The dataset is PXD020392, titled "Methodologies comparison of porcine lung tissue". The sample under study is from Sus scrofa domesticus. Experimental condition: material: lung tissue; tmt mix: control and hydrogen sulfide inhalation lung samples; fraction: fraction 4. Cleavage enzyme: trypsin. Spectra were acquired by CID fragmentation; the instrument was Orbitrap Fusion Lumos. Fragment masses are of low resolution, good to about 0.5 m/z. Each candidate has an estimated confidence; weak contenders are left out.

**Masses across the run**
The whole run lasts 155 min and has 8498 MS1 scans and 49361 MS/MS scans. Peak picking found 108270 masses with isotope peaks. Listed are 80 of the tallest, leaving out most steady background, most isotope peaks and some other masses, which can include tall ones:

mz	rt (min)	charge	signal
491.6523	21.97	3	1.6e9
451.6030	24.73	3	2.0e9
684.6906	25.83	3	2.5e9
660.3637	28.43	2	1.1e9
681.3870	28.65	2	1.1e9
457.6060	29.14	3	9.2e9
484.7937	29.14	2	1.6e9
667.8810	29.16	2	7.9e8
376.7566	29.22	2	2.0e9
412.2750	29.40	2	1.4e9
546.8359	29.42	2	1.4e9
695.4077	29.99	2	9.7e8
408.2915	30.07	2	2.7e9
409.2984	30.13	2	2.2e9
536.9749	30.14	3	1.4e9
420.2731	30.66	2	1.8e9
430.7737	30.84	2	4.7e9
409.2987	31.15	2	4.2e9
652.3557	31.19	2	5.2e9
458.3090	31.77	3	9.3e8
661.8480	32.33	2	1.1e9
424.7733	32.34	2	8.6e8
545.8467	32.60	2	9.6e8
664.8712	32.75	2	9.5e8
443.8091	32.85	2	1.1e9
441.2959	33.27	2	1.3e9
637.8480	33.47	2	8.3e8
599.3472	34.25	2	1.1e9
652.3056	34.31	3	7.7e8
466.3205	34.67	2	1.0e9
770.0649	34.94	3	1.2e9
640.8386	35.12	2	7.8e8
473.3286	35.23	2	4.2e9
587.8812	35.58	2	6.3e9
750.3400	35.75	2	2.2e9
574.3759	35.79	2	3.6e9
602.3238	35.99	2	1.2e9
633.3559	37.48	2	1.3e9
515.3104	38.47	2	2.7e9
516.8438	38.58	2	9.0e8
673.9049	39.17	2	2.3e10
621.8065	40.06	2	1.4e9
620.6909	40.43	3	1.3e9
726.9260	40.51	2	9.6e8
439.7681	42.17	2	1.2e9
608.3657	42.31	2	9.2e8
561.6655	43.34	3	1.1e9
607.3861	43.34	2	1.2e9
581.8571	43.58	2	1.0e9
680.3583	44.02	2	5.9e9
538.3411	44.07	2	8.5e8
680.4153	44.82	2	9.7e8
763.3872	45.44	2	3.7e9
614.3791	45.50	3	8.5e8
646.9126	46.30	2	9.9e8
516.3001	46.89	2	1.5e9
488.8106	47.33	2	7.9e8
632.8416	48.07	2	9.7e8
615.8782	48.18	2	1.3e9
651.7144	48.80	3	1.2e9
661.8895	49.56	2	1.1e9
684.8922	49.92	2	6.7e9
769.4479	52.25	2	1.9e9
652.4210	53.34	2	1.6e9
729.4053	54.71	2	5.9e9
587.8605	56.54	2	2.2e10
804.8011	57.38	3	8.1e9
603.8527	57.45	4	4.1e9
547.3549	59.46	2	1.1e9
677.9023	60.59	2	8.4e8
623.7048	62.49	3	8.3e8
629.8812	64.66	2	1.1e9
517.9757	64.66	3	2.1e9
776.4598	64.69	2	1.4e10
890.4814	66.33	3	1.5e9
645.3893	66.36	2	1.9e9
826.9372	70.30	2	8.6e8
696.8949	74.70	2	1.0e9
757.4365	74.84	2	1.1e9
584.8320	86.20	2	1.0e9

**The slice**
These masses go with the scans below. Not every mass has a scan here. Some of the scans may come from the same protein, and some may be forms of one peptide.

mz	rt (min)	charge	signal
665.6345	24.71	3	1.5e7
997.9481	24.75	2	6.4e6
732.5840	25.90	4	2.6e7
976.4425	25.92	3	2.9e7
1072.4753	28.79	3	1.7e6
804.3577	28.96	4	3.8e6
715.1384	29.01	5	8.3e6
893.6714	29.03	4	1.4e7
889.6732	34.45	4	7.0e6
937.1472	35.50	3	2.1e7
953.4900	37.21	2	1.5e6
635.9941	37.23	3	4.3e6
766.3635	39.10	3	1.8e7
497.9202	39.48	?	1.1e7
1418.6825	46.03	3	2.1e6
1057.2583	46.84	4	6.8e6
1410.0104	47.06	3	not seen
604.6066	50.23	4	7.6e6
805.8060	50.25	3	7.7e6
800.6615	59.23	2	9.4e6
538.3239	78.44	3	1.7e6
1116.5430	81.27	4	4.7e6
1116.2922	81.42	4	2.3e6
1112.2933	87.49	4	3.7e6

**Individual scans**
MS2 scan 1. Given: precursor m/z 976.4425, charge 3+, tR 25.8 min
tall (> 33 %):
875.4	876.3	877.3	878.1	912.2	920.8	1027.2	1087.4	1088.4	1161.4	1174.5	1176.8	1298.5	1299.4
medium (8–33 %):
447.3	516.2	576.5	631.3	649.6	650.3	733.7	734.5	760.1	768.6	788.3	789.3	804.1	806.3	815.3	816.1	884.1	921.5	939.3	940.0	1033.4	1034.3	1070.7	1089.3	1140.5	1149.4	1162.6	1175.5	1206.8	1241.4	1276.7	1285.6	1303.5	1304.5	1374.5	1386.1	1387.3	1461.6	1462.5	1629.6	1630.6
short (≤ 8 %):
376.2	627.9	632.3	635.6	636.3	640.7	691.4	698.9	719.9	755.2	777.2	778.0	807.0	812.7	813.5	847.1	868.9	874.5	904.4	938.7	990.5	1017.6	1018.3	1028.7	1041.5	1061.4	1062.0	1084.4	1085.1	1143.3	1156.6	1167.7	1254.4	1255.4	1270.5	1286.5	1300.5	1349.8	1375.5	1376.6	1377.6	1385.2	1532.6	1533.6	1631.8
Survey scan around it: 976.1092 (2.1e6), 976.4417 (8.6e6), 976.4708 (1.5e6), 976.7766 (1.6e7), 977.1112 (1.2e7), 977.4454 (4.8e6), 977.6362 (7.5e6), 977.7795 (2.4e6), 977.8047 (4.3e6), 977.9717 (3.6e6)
Best match: [TMT6plex]-GGGDDESGEQHPASAESPDSPDEAK[TMT6plex] (confidence 0.99)
Assignments: 376.2 y1; 447.3 y2; 516.2 b4; 631.3 b5; 632.3 b5 iso1; 649.6 b11++; 691.4 y4; 733.7 b13++; 760.1 b6; 777.2 b14++; 788.3 y5; 789.3 y5 iso1; 806.3 y14-H2O++; 815.3 y14++; 847.1 b7; 875.4 y6; 876.3 y6 iso1; 877.3 b16++; 884.1 y15++; 904.4 b8; 920.8 b17++; 990.5 y7; 1027.2 b19++; 1033.4 b9; 1034.3 b9 iso1; 1061.4 b20-H2O++; 1070.7 b20++; 1084.4 y19++; 1087.4 y8; 1088.4 y8 iso1; 1143.3 b10-H2O; 1149.4 y20++; 1156.6 y9-H2O; 1161.4 b10; 1174.5 y9; 1175.5 y9 iso1; 1176.8 b22++; 1206.8 y21++; 1241.4 b23++; 1270.5 a11; 1276.7 b24++; 1285.6 y10-H2O; 1298.5 b11; 1299.4 b11 iso1; 1303.5 y10; 1304.5 y10 iso1; 1374.5 y11; 1375.5 y11 iso1; 1461.6 y12; 1462.5 y12 iso1; 1532.6 y13; 1533.6 y13 iso1; 1629.6 y14; 1630.6 y14 iso1

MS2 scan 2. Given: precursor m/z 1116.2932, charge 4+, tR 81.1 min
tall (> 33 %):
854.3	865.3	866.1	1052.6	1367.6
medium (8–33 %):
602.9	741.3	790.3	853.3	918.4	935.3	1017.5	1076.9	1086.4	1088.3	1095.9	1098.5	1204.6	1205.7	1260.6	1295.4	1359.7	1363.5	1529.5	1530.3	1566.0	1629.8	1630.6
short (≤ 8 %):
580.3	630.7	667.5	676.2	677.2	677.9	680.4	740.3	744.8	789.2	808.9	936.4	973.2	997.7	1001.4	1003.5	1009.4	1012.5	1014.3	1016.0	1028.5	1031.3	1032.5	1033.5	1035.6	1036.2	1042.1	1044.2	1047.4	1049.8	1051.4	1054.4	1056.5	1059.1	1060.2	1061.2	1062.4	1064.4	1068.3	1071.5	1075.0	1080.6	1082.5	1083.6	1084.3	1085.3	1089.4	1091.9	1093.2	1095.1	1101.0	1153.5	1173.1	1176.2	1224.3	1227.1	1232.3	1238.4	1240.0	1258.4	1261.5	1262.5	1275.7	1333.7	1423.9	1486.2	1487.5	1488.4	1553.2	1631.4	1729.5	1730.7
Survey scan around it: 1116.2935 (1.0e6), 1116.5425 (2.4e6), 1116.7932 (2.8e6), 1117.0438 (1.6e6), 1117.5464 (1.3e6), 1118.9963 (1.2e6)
Best match: [TMT6plex]-DGQEEM[Oxidation]PEVVEQLPASESSLDELTQAAEPQANDVGFK[TMT6plex] (confidence 0.90)
Assignments: 580.3 y3; 602.9 y9++; 853.3 y14++; 865.3 b13++; 918.4 b6-NH3; 935.3 b6; 936.4 b6 iso1; 1088.3 y18++; 1204.6 y9; 1260.6 b9; 1261.5 b9 iso1; 1333.7 y10; 1359.7 b10; 1367.6 y24++; 1423.9 y25++; 1529.5 b26++; 1629.8 b28++

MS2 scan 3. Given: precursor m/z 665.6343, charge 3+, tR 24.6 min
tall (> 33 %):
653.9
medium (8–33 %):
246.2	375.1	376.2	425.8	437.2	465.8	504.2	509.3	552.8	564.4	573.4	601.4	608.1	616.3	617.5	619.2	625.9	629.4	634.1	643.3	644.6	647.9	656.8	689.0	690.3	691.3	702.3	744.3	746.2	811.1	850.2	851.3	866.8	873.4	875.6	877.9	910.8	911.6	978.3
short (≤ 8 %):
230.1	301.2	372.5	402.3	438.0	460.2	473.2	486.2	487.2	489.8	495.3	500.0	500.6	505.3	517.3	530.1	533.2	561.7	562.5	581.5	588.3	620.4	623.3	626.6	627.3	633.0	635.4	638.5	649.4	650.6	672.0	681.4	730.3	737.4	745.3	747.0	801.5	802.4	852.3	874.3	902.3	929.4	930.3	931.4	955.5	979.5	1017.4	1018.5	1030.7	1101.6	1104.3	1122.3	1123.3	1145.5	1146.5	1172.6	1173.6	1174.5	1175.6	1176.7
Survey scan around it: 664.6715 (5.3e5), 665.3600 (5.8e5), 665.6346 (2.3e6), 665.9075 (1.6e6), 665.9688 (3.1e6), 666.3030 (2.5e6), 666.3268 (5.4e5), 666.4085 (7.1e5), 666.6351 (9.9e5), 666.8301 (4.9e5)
Best match: [TMT6plex]-TEGVQEGSQC[Carbamidomethyl]ADEEAR (confidence 0.99)
Assignments: 246.2 y2; 375.1 y3; 425.8 y7++; 460.2 b2; 465.8 b7++; 487.2 y4-NH3; 489.8 y8++; 504.2 y4; 509.3 b8++; 517.3 b3; 533.2 y9++; 552.8 y10-H2O++; 561.7 y10++; 564.4 b9-H2O++; 573.4 b9++; 616.3 b4; 619.2 y5; 689.0 b11++; 690.3 y6; 691.3 y6 iso1; 744.3 b5; 745.3 b5 iso1; 746.2 b12++; 811.1 b13++; 850.2 y7; 851.3 y7 iso1; 873.4 b6; 874.3 b6 iso1; 875.6 b14++; 910.8 b15++; 930.3 b7; 931.4 b7 iso1; 978.3 y8; 1017.4 b8; 1018.5 b8 iso1; 1122.3 y10; 1123.3 y10 iso1; 1145.5 b9; 1146.5 b9 iso1

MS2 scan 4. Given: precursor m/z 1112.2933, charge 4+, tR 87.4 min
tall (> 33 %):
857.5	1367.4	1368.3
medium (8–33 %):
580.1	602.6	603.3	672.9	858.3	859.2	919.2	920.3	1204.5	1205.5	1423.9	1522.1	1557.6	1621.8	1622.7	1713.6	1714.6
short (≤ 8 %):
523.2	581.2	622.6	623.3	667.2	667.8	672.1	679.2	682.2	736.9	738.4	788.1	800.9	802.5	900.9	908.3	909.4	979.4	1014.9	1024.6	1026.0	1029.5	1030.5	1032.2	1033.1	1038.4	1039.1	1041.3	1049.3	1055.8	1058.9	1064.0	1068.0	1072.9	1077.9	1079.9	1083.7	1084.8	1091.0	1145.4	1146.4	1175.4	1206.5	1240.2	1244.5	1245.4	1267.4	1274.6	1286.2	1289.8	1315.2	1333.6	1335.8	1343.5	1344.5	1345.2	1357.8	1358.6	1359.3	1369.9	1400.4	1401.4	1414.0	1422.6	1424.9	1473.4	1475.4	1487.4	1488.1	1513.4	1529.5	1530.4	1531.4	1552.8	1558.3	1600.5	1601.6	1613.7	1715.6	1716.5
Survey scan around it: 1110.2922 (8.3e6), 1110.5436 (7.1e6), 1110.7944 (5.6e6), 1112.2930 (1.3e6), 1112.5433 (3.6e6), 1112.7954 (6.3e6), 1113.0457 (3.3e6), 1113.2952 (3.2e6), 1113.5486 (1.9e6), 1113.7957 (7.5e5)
Compared with scan 2, this peptide measures about 16.00 Da lighter. The peaks in common include that scan's y3, y9, y9++, y10, y24++ and y25++. Moved by the same mass, divided by the ion's charge: scan 2's b6 to 919.2, b9 to 1244.5, b10 to 1343.5, b13++ to 857.5, b28++ to 1621.8.
Best match: [TMT6plex]-DGQEEMPEVVEQLPASESSLDELTQAAEPQANDVGFK[TMT6plex] (confidence 0.99)
Assignments: 523.2 y2; 580.1 y3; 581.2 y3 iso1; 602.6 y9++; 679.2 y4; 857.5 b13++; 919.2 b6; 920.3 b6 iso1; 979.4 y7; 1145.4 b8; 1146.4 b8 iso1; 1204.5 y9; 1205.5 y9 iso1; 1244.5 b9; 1245.4 b9 iso1; 1333.6 y10; 1343.5 b10; 1344.5 b10 iso1; 1367.4 y24++; 1423.9 y25++; 1522.1 b26++; 1557.6 b27++; 1621.8 b28++; 1713.6 b13; 1714.6 b13 iso1

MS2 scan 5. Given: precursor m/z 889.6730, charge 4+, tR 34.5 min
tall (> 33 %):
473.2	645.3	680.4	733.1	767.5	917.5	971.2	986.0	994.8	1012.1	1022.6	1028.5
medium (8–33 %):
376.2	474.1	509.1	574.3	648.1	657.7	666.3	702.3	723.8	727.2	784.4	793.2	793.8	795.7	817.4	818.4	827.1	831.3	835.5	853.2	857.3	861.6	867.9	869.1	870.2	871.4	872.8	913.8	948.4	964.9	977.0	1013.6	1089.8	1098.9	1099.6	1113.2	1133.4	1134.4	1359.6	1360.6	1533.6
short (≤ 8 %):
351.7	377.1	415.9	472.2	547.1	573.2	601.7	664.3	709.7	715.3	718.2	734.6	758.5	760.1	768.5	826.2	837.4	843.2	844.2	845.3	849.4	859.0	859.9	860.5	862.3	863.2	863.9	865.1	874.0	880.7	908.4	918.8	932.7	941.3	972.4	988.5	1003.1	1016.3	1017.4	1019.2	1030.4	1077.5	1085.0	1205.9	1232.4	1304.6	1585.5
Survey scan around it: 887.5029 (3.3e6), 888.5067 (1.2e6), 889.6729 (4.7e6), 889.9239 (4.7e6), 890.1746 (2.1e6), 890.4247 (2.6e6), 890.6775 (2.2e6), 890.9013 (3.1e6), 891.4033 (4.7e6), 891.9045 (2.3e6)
Best match: [TMT6plex]-K[TMT6plex]DEGEGAGESDGAGDHPEPGQEMGDATPK[TMT6plex] (confidence 0.99)
Assignments: 351.7 b2++; 376.2 y1; 473.2 y2; 474.1 y2 iso1; 509.1 b5++; 573.2 b7++; 574.3 y3; 601.7 b8++; 645.3 y4; 666.3 b9++; 680.4 y11++; 702.3 b2; 709.7 b10++; 733.1 b18+++; 767.5 b11++; 784.4 b20+++ or y13-H2O++; 793.2 y13++; 795.7 b12++; 817.4 y6; 818.4 y6 iso1; 827.1 b21+++; 831.3 b3 or b13++; 870.2 b22+++; 871.4 b4-NH3; 913.8 b23+++; 917.5 b15++; 948.4 y7; 971.2 b25+++; 977.0 b16-H2O++; 986.0 b16++; 994.8 b26+++; 1012.1 y18++; 1028.5 b27+++; 1077.5 y8; 1098.9 b18++; 1113.2 y20++; 1205.9 y22++; 1304.6 b22++; 1359.6 y11; 1360.6 y11 iso1; 1533.6 b11; 1585.5 y13

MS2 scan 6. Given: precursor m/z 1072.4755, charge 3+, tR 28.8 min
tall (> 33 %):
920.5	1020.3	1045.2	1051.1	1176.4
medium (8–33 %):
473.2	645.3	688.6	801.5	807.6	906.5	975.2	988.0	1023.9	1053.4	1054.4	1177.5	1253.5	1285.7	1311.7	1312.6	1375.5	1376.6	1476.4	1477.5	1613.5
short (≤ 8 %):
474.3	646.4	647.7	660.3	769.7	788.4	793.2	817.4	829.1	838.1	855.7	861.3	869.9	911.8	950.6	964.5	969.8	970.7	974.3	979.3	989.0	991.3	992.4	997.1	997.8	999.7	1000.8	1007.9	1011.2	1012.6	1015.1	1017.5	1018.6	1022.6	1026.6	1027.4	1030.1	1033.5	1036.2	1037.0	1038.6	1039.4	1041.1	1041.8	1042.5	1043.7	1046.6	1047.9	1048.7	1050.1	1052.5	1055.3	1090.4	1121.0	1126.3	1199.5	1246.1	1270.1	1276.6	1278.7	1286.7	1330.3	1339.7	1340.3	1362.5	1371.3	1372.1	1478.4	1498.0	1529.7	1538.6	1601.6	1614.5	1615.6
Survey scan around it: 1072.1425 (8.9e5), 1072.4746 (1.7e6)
Best match: [TMT6plex]-DEGEGAGESDGAGDHPEPGQEM[Oxidation]GDATPK[TMT6plex] via the M+1 peak (confidence 0.98)
Assignments: 473.2 y2; 645.3 y4; 646.4 y4 iso1; 660.3 b4; 688.6 y11++; 788.4 b6; 801.5 y13++; 807.6 b15++; 817.4 y6; 869.9 y14++; 920.5 b17++; 964.5 y7; 974.3 b8; 991.3 y17++; 1020.3 y18++; 1121.0 y20++; 1176.4 b10; 1177.5 b10 iso1; 1199.5 b22++; 1285.7 b24++; 1375.5 y11; 1376.6 y11 iso1; 1476.4 b14; 1477.5 b14 iso1; 1601.6 y13; 1613.5 b15; 1614.5 b15 iso1

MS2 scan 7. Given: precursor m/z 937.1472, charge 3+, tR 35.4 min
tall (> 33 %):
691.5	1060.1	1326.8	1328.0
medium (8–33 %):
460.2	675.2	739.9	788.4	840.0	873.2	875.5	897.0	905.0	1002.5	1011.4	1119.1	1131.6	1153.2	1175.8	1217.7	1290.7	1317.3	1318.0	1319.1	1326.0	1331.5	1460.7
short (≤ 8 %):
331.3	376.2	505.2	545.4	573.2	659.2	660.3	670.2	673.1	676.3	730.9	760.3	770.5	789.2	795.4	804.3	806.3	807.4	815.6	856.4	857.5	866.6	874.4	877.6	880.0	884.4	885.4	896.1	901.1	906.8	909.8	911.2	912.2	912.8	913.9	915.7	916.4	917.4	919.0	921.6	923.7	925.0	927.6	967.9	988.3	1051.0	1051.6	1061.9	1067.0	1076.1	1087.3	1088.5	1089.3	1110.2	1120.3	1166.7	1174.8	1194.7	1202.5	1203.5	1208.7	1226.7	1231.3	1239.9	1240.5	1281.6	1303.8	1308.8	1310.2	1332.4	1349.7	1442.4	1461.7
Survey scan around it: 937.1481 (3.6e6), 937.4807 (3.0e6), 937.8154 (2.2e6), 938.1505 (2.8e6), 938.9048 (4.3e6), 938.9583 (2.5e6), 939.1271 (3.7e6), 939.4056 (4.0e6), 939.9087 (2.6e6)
Best match: [TMT6plex]-TEISQSGQAAEEGK[TMT6plex]EDGEEK[TMT6plex] (confidence 0.99)
Assignments: 331.3 b1; 376.2 y1; 460.2 b2; 505.2 y2; 573.2 b3; 660.3 b4; 691.5 y4; 739.9 y9++; 770.5 b5-H2O; 788.4 b5 or y5-H2O; 806.3 y5; 807.4 y5 iso1; 840.0 y11++; 875.5 b6 or y12++; 1002.5 b15++ or y15-H2O++; 1011.4 y15++; 1060.1 b16++; 1088.5 b17++; 1119.1 y17++; 1131.6 b9; 1153.2 b18++; 1175.8 y18++; 1202.5 b10; 1203.5 b10 iso1; 1217.7 b19++; 1331.5 b11; 1332.4 b11 iso1; 1349.7 y8; 1460.7 b12

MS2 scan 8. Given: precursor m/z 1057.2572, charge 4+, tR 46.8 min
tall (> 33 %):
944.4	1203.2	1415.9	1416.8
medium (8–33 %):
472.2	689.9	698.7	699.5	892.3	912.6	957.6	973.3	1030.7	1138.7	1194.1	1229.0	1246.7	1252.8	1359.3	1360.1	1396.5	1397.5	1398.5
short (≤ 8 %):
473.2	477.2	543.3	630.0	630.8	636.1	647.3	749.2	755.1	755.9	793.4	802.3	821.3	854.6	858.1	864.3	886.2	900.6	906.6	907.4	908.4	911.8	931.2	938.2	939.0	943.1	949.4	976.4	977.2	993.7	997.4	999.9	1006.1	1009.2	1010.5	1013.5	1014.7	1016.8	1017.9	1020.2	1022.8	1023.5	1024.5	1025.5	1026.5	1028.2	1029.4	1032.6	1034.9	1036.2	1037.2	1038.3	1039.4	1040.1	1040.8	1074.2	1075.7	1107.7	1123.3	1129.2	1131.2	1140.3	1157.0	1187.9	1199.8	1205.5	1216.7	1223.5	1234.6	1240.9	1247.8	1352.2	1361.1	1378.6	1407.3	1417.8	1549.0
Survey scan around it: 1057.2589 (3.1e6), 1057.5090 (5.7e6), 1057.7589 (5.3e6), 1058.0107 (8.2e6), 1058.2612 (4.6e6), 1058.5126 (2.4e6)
Best match: [TMT6plex]-EQEPEK[TMT6plex]ADAEETETTQEPSELPPAAEATESAPEAR (confidence 0.99)
Assignments: 472.2 y4; 473.2 y4 iso1; 543.3 y5; 698.7 y14++; 973.3 b13++; 1199.8 b6; 1252.8 b7-H2O; 1359.3 b20++; 1396.5 y14; 1397.5 y14 iso1; 1415.9 b21++

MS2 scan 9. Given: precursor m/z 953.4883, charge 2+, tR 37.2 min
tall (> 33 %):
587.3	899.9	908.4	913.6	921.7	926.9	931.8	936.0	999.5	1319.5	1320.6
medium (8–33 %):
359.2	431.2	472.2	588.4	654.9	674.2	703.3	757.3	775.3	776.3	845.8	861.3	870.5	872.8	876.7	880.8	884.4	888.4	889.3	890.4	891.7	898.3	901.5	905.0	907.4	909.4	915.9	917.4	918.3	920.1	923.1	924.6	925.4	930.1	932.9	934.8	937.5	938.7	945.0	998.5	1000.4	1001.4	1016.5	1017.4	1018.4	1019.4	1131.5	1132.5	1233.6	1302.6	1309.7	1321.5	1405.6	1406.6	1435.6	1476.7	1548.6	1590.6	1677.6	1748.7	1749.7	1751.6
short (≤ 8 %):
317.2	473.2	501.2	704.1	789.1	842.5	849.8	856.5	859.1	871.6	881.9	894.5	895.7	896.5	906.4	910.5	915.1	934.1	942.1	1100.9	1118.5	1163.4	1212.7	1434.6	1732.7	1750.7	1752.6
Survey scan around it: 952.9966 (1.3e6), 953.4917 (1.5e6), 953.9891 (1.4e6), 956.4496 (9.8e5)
Best match: [TMT6plex]-ELDSTIQTTQEGQAR (confidence 0.99)
Assignments: 359.2 b1; 431.2 y4; 472.2 b2; 587.3 b3; 588.4 b3 iso1; 674.2 b4; 757.3 b5-H2O; 775.3 b5; 870.5 b6-H2O; 871.6 b6-H2O iso1; 888.4 b6; 998.5 b7-H2O; 999.5 b7-NH3; 1000.4 b7-NH3 iso1; 1016.5 b7; 1018.4 y9; 1131.5 y10; 1302.6 y12-NH3; 1319.5 y12; 1434.6 y13

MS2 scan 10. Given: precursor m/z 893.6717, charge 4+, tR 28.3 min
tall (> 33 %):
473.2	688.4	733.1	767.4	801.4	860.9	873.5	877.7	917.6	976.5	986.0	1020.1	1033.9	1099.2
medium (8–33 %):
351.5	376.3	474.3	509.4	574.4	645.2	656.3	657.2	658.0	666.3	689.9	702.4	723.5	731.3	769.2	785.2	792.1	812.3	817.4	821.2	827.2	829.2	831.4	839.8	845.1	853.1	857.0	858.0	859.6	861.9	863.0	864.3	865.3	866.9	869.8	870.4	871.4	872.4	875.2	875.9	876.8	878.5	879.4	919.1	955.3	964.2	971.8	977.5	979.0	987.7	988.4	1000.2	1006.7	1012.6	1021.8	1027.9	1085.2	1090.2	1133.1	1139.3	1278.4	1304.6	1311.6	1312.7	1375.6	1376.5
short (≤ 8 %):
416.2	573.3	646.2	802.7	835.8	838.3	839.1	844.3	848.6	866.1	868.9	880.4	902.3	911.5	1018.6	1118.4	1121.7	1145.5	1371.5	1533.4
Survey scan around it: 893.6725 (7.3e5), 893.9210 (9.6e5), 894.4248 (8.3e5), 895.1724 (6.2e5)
Against scan 5, this peptide measures about 15.99 Da heavier. Shared peaks include scan 5's b18++, b18+++, b22++, y1, y2, y3, y4 and y6. Shifted by that mass, divided by the ion's charge: scan 5's b25+++ to 976.5, b27+++ to 1033.9, y7 to 964.2, y11 to 1375.6, y11++ to 688.4.
Best match: [TMT6plex]-K[TMT6plex]DEGEGAGESDGAGDHPEPGQEM[Oxidation]GDATPK[TMT6plex] (confidence 0.99)
Assignments: 351.5 b2++; 376.3 y1; 416.2 b3++; 473.2 y2; 474.3 y2 iso1; 509.4 b5++; 573.3 b7++; 574.4 y3; 645.2 y4; 646.2 y4 iso1; 666.3 b9++; 688.4 y11++; 702.4 b2; 733.1 b18+++; 767.4 b11++; 801.4 y13++; 817.4 y6; 831.4 b3 or b13++; 860.9 y14-H2O++; 869.8 y14++; 917.6 b15++; 964.2 y7; 976.5 b25+++; 986.0 b16++; 1020.1 y18++; 1033.9 b27+++; 1099.2 b18++; 1145.5 b7; 1278.4 y10 or y24++; 1304.6 b22++; 1371.5 y26++; 1375.6 y11; 1376.5 y11 iso1; 1533.4 b11

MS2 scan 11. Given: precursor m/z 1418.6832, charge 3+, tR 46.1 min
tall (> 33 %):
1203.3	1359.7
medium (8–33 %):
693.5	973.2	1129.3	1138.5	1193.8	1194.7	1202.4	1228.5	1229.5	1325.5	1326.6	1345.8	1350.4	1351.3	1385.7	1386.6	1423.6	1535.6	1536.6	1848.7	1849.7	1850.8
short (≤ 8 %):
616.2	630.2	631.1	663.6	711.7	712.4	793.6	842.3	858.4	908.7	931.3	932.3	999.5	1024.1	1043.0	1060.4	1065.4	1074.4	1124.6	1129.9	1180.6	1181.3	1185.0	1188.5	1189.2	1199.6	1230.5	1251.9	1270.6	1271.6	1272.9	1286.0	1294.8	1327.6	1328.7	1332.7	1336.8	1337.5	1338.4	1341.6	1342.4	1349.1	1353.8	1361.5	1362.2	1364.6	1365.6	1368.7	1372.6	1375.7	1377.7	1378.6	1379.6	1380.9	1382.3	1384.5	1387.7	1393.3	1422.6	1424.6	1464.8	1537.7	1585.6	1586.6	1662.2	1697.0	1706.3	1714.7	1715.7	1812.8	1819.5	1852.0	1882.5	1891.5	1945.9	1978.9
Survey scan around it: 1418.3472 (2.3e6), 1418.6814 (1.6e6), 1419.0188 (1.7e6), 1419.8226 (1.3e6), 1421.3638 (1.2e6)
Best match: [TMT6plex]-EQEPEK[TMT6plex]ADAEETETTQ[Deamidated]EPSELPPPAEATESAPEAR via the M+1 peak (confidence 0.40); [TMT6plex]-EQEPEK[TMT6plex]ADAEETETTQEPSELPPPAEATESAPEAR via the M+2 peak (confidence 0.40); [TMT6plex]-EQ[Deamidated]EPEK[TMT6plex]ADAEETETTQEPSELPPPAEATESAPEAR via the M+1 peak (confidence 0.10)
The 1 Da shift has two readings: isotope or deamidation.
Assignments, taking the likeliest candidate: 616.2 b3; 630.2 y6; 693.5 b8++; 931.3 y9; 932.3 y9 iso1; 973.2 b13++; 1060.4 y10; 1138.5 b16++; 1199.6 b6; 1203.3 b17++; 1228.5 y12; 1229.5 y12 iso1; 1270.6 b7; 1271.6 b7 iso1; 1325.5 y13; 1326.6 y13 iso1; 1359.7 b20++; 1368.7 b8-NH3; 1385.7 b8; 1386.6 b8 iso1; 1422.6 y14; 1464.8 b22++; 1535.6 y15; 1536.6 y15 iso1; 1706.3 y30++; 1714.7 b11; 1715.7 b11 iso1; 1848.7 y18

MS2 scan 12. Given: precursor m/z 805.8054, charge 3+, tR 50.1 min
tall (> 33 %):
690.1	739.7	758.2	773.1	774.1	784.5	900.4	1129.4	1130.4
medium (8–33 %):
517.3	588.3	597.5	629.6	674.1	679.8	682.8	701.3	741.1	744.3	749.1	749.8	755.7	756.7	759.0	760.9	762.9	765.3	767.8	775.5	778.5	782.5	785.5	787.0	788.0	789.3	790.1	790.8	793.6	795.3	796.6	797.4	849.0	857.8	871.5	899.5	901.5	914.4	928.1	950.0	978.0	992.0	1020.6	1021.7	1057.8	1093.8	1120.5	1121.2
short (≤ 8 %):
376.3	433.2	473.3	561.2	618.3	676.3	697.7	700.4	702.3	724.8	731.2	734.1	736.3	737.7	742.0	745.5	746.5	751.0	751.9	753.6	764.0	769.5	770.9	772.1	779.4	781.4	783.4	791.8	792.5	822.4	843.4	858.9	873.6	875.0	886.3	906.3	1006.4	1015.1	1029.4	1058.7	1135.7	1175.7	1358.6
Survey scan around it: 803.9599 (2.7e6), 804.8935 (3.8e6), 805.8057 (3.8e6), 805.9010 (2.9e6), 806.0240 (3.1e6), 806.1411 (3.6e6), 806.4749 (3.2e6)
Best match: [TMT6plex]-ASEALVQETK[TMT6plex]PELQGK[TMT6plex] (confidence 0.99)
Assignments: 376.3 y1; 433.2 y2; 517.3 b3; 561.2 y3; 588.3 b4; 629.6 y7++; 679.8 y8++; 701.3 b5; 702.3 b5 iso1; 744.3 y9++; 758.2 b10++; 857.8 y11++; 871.5 b12++; 900.4 y6; 901.5 y6 iso1; 914.4 y12++; 928.1 b13++; 950.0 y13++; 992.0 b14++; 1020.6 b15++

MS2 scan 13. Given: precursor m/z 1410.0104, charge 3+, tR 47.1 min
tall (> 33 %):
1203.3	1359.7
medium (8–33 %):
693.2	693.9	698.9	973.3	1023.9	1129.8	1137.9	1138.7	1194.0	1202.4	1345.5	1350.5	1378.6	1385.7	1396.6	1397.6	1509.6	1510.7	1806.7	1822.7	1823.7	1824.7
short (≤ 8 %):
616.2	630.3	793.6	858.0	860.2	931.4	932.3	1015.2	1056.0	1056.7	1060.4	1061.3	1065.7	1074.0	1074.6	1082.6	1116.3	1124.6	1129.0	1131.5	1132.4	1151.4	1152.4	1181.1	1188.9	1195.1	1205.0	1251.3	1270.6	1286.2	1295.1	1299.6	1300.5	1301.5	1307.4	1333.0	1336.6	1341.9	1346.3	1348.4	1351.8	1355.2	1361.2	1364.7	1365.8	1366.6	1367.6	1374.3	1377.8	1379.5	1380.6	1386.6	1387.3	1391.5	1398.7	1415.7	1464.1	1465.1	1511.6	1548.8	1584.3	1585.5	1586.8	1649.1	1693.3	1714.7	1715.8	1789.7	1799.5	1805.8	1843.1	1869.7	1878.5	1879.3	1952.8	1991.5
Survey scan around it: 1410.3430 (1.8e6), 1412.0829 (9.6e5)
Best match: [TMT6plex]-EQEPEK[TMT6plex]ADAEETETTQ[Deamidated]EPSELPPAAEATESAPEAR via the M+1 peak (confidence 0.70); [TMT6plex]-EQ[Deamidated]EPEK[TMT6plex]ADAEETETTQEPSELPPAAEATESAPEAR via the M+1 peak (confidence 0.20)
Assignments, taking the likeliest candidate: 616.2 b3; 630.3 y6; 693.2 b8++; 698.9 y14++; 931.4 y9; 973.3 b13++; 1023.9 b14++; 1060.4 y10; 1061.3 y10 iso1; 1131.5 y11; 1132.4 y11 iso1; 1138.7 b16++; 1194.0 b17-H2O++; 1202.4 y12; 1203.3 b17++; 1270.6 b7; 1295.1 b19++; 1299.6 y13; 1300.5 y13 iso1; 1350.5 b20-H2O++; 1359.7 b20++; 1378.6 y14-H2O; 1379.5 y14-H2O iso1; 1385.7 b8; 1386.6 b8 iso1; 1396.6 y14; 1397.6 y14 iso1; 1509.6 y15; 1510.7 y15 iso1; 1548.8 b24++; 1584.3 b25++; 1693.3 y30++; 1714.7 b11; 1715.8 b11 iso1; 1806.7 y32++; 1822.7 y18; 1878.5 b31++

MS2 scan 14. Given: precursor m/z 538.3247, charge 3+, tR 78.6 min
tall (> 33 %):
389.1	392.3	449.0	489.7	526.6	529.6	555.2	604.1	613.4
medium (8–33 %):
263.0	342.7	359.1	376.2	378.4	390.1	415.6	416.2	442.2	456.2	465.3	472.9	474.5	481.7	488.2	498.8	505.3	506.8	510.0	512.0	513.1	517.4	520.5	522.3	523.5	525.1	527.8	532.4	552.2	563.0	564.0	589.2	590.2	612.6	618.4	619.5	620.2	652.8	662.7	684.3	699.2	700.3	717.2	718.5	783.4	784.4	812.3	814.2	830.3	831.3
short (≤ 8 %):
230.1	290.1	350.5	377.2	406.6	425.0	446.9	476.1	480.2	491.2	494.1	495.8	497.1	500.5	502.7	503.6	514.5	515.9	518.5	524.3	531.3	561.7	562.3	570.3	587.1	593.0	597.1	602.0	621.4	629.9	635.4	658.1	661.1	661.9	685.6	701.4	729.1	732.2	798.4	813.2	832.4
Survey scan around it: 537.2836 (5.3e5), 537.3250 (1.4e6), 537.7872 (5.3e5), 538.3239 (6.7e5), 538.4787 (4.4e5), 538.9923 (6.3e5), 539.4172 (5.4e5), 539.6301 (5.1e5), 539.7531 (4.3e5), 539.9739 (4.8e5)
Best match: [TMT6plex]-LVQNVIQTVVDR (confidence 0.99)
Assignments: 290.1 y2; 359.1 y6++; 389.1 y3; 390.1 y3 iso1; 415.6 y7++; 442.2 b2; 449.0 b6++; 465.3 y8++; 488.2 y4; 522.3 y9++; 552.2 b3-H2O; 570.3 b3; 589.2 y5; 590.2 y5 iso1; 613.4 b9++; 684.3 b4; 717.2 y6; 783.4 b5; 784.4 b5 iso1; 830.3 y7

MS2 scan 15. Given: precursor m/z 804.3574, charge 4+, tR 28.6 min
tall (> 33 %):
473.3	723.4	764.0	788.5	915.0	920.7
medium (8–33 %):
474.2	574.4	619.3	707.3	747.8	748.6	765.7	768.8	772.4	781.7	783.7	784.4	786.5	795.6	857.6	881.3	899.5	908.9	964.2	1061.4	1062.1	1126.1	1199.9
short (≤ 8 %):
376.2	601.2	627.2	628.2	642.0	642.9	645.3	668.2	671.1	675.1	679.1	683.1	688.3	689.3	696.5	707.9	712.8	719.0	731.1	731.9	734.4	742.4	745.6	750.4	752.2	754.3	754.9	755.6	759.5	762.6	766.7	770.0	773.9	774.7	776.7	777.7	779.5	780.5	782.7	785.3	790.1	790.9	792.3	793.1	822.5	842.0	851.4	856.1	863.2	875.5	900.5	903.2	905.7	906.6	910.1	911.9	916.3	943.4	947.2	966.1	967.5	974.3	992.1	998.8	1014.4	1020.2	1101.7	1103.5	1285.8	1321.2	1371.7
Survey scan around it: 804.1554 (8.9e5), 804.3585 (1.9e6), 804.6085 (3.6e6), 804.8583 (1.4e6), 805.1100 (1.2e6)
Compared with scan 10, the neutral mass is about 357.26 Da lighter. The peaks in common include scan 10's y1, y2, y3, y4 and y7. Moved by the same mass, divided by the ion's charge: that scan's b7 to 788.5 (b6 here), b18++ to 920.7 (b17++ here), b22++ to 1126.1 (b21++ here).
Best match: [TMT6plex]-DEGEGAGESDGAGDHPEPGQEM[Oxidation]GDATPK[TMT6plex] (confidence 0.99)
Assignments: 376.2 y1; 473.3 y2; 574.4 y3; 645.3 y4; 747.8 y20+++; 788.5 b6; 920.7 b17++; 964.2 y7; 974.3 b8; 1061.4 b9 or b20++; 1126.1 b21++; 1199.9 b22++

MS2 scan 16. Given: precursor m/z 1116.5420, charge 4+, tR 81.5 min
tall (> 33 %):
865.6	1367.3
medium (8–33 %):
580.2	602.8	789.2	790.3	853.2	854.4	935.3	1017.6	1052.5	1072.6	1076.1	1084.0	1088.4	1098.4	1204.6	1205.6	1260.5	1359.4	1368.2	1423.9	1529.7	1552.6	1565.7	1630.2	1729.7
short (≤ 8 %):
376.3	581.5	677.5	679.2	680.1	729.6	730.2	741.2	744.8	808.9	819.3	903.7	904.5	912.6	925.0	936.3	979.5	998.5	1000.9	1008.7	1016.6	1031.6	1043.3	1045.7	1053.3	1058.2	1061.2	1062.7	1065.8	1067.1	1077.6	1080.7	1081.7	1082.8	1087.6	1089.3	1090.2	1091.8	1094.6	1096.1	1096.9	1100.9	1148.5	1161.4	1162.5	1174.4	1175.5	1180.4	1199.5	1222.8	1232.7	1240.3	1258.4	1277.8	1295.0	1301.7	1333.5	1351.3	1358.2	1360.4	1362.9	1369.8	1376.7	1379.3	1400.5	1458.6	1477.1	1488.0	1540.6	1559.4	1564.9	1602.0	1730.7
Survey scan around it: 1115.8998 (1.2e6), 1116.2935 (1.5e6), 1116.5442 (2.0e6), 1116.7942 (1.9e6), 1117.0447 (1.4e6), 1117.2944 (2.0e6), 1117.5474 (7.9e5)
Best match: [TMT6plex]-DGQEEM[Oxidation]PEVVEQLPASESSLDELTQAAEPQANDVGFK[TMT6plex] via the M+1 peak (confidence 0.85); anything else (confidence 0.15)
Assignments: 580.2 y3; 602.8 y9++; 865.6 b13++; 935.3 b6; 936.3 b6 iso1; 979.5 y7; 1088.4 y18++; 1100.9 b18++; 1161.4 b8; 1204.6 y9; 1205.6 y9 iso1; 1260.5 b9; 1333.5 y10; 1359.4 b10; 1360.4 b10 iso1; 1367.3 y24++; 1423.9 y25++; 1458.6 y12-NH3; 1529.7 b26++; 1552.6 y27++; 1630.2 b28++; 1729.7 b13; 1730.7 b13 iso1

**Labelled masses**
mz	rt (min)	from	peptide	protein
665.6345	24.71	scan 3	[TMT6plex]-TEGVQEGSQC[Carbamidomethyl]ADEEAR	AKAP12
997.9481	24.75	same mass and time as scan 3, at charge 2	[TMT6plex]-TEGVQEGSQC[Carbamidomethyl]ADEEAR	AKAP12
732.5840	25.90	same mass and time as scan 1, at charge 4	[TMT6plex]-GGGDDESGEQHPASAESPDSPDEAK[TMT6plex]	AKAP12
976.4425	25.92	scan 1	[TMT6plex]-GGGDDESGEQHPASAESPDSPDEAK[TMT6plex]	AKAP12
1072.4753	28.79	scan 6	[TMT6plex]-DEGEGAGESDGAGDHPEPGQEM[Oxidation]GDATPK[TMT6plex] via the M+1 peak	AKAP12
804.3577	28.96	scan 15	[TMT6plex]-DEGEGAGESDGAGDHPEPGQEM[Oxidation]GDATPK[TMT6plex]	AKAP12
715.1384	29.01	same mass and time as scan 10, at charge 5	[TMT6plex]-K[TMT6plex]DEGEGAGESDGAGDHPEPGQEM[Oxidation]GDATPK[TMT6plex]	AKAP12
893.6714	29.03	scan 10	[TMT6plex]-K[TMT6plex]DEGEGAGESDGAGDHPEPGQEM[Oxidation]GDATPK[TMT6plex]	AKAP12
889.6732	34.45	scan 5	[TMT6plex]-K[TMT6plex]DEGEGAGESDGAGDHPEPGQEMGDATPK[TMT6plex]	AKAP12
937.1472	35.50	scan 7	[TMT6plex]-TEISQSGQAAEEGK[TMT6plex]EDGEEK[TMT6plex]	AKAP12
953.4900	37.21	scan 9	[TMT6plex]-ELDSTIQTTQEGQAR	AKAP12
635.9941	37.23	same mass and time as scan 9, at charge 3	[TMT6plex]-ELDSTIQTTQEGQAR	AKAP12
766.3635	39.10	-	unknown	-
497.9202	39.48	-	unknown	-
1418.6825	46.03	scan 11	[TMT6plex]-EQEPEK[TMT6plex]ADAEETETTQ[Deamidated]EPSELPPPAEATESAPEAR via the M+1 peak (uncertain)	a variant or close relative of AKAP12
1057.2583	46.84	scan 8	[TMT6plex]-EQEPEK[TMT6plex]ADAEETETTQEPSELPPAAEATESAPEAR	AKAP12
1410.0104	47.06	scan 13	[TMT6plex]-EQEPEK[TMT6plex]ADAEETETTQ[Deamidated]EPSELPPAAEATESAPEAR via the M+1 peak (uncertain)	AKAP12
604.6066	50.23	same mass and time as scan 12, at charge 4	[TMT6plex]-ASEALVQETK[TMT6plex]PELQGK[TMT6plex]	AKAP12
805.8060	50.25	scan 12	[TMT6plex]-ASEALVQETK[TMT6plex]PELQGK[TMT6plex]	AKAP12
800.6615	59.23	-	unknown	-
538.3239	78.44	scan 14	[TMT6plex]-LVQNVIQTVVDR	AKAP12
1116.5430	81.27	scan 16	[TMT6plex]-DGQEEM[Oxidation]PEVVEQLPASESSLDELTQAAEPQANDVGFK[TMT6plex] via the M+1 peak	AKAP12
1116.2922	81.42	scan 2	[TMT6plex]-DGQEEM[Oxidation]PEVVEQLPASESSLDELTQAAEPQANDVGFK[TMT6plex]	AKAP12
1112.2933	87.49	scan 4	[TMT6plex]-DGQEEMPEVVEQLPASESSLDELTQAAEPQANDVGFK[TMT6plex]	AKAP12

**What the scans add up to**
- Scans 1, 2, 3, 4, 5, 6, 7, 8, 9, 10, 11, 12, 13, 14, 15 and 16: 11 peptides of A kinase-anchoring proteins AKAP-5 and AKAP-12 calmodulin (CaM)-binding domain-containing protein (AKAP12, A0A8D0S795) or of its close relatives.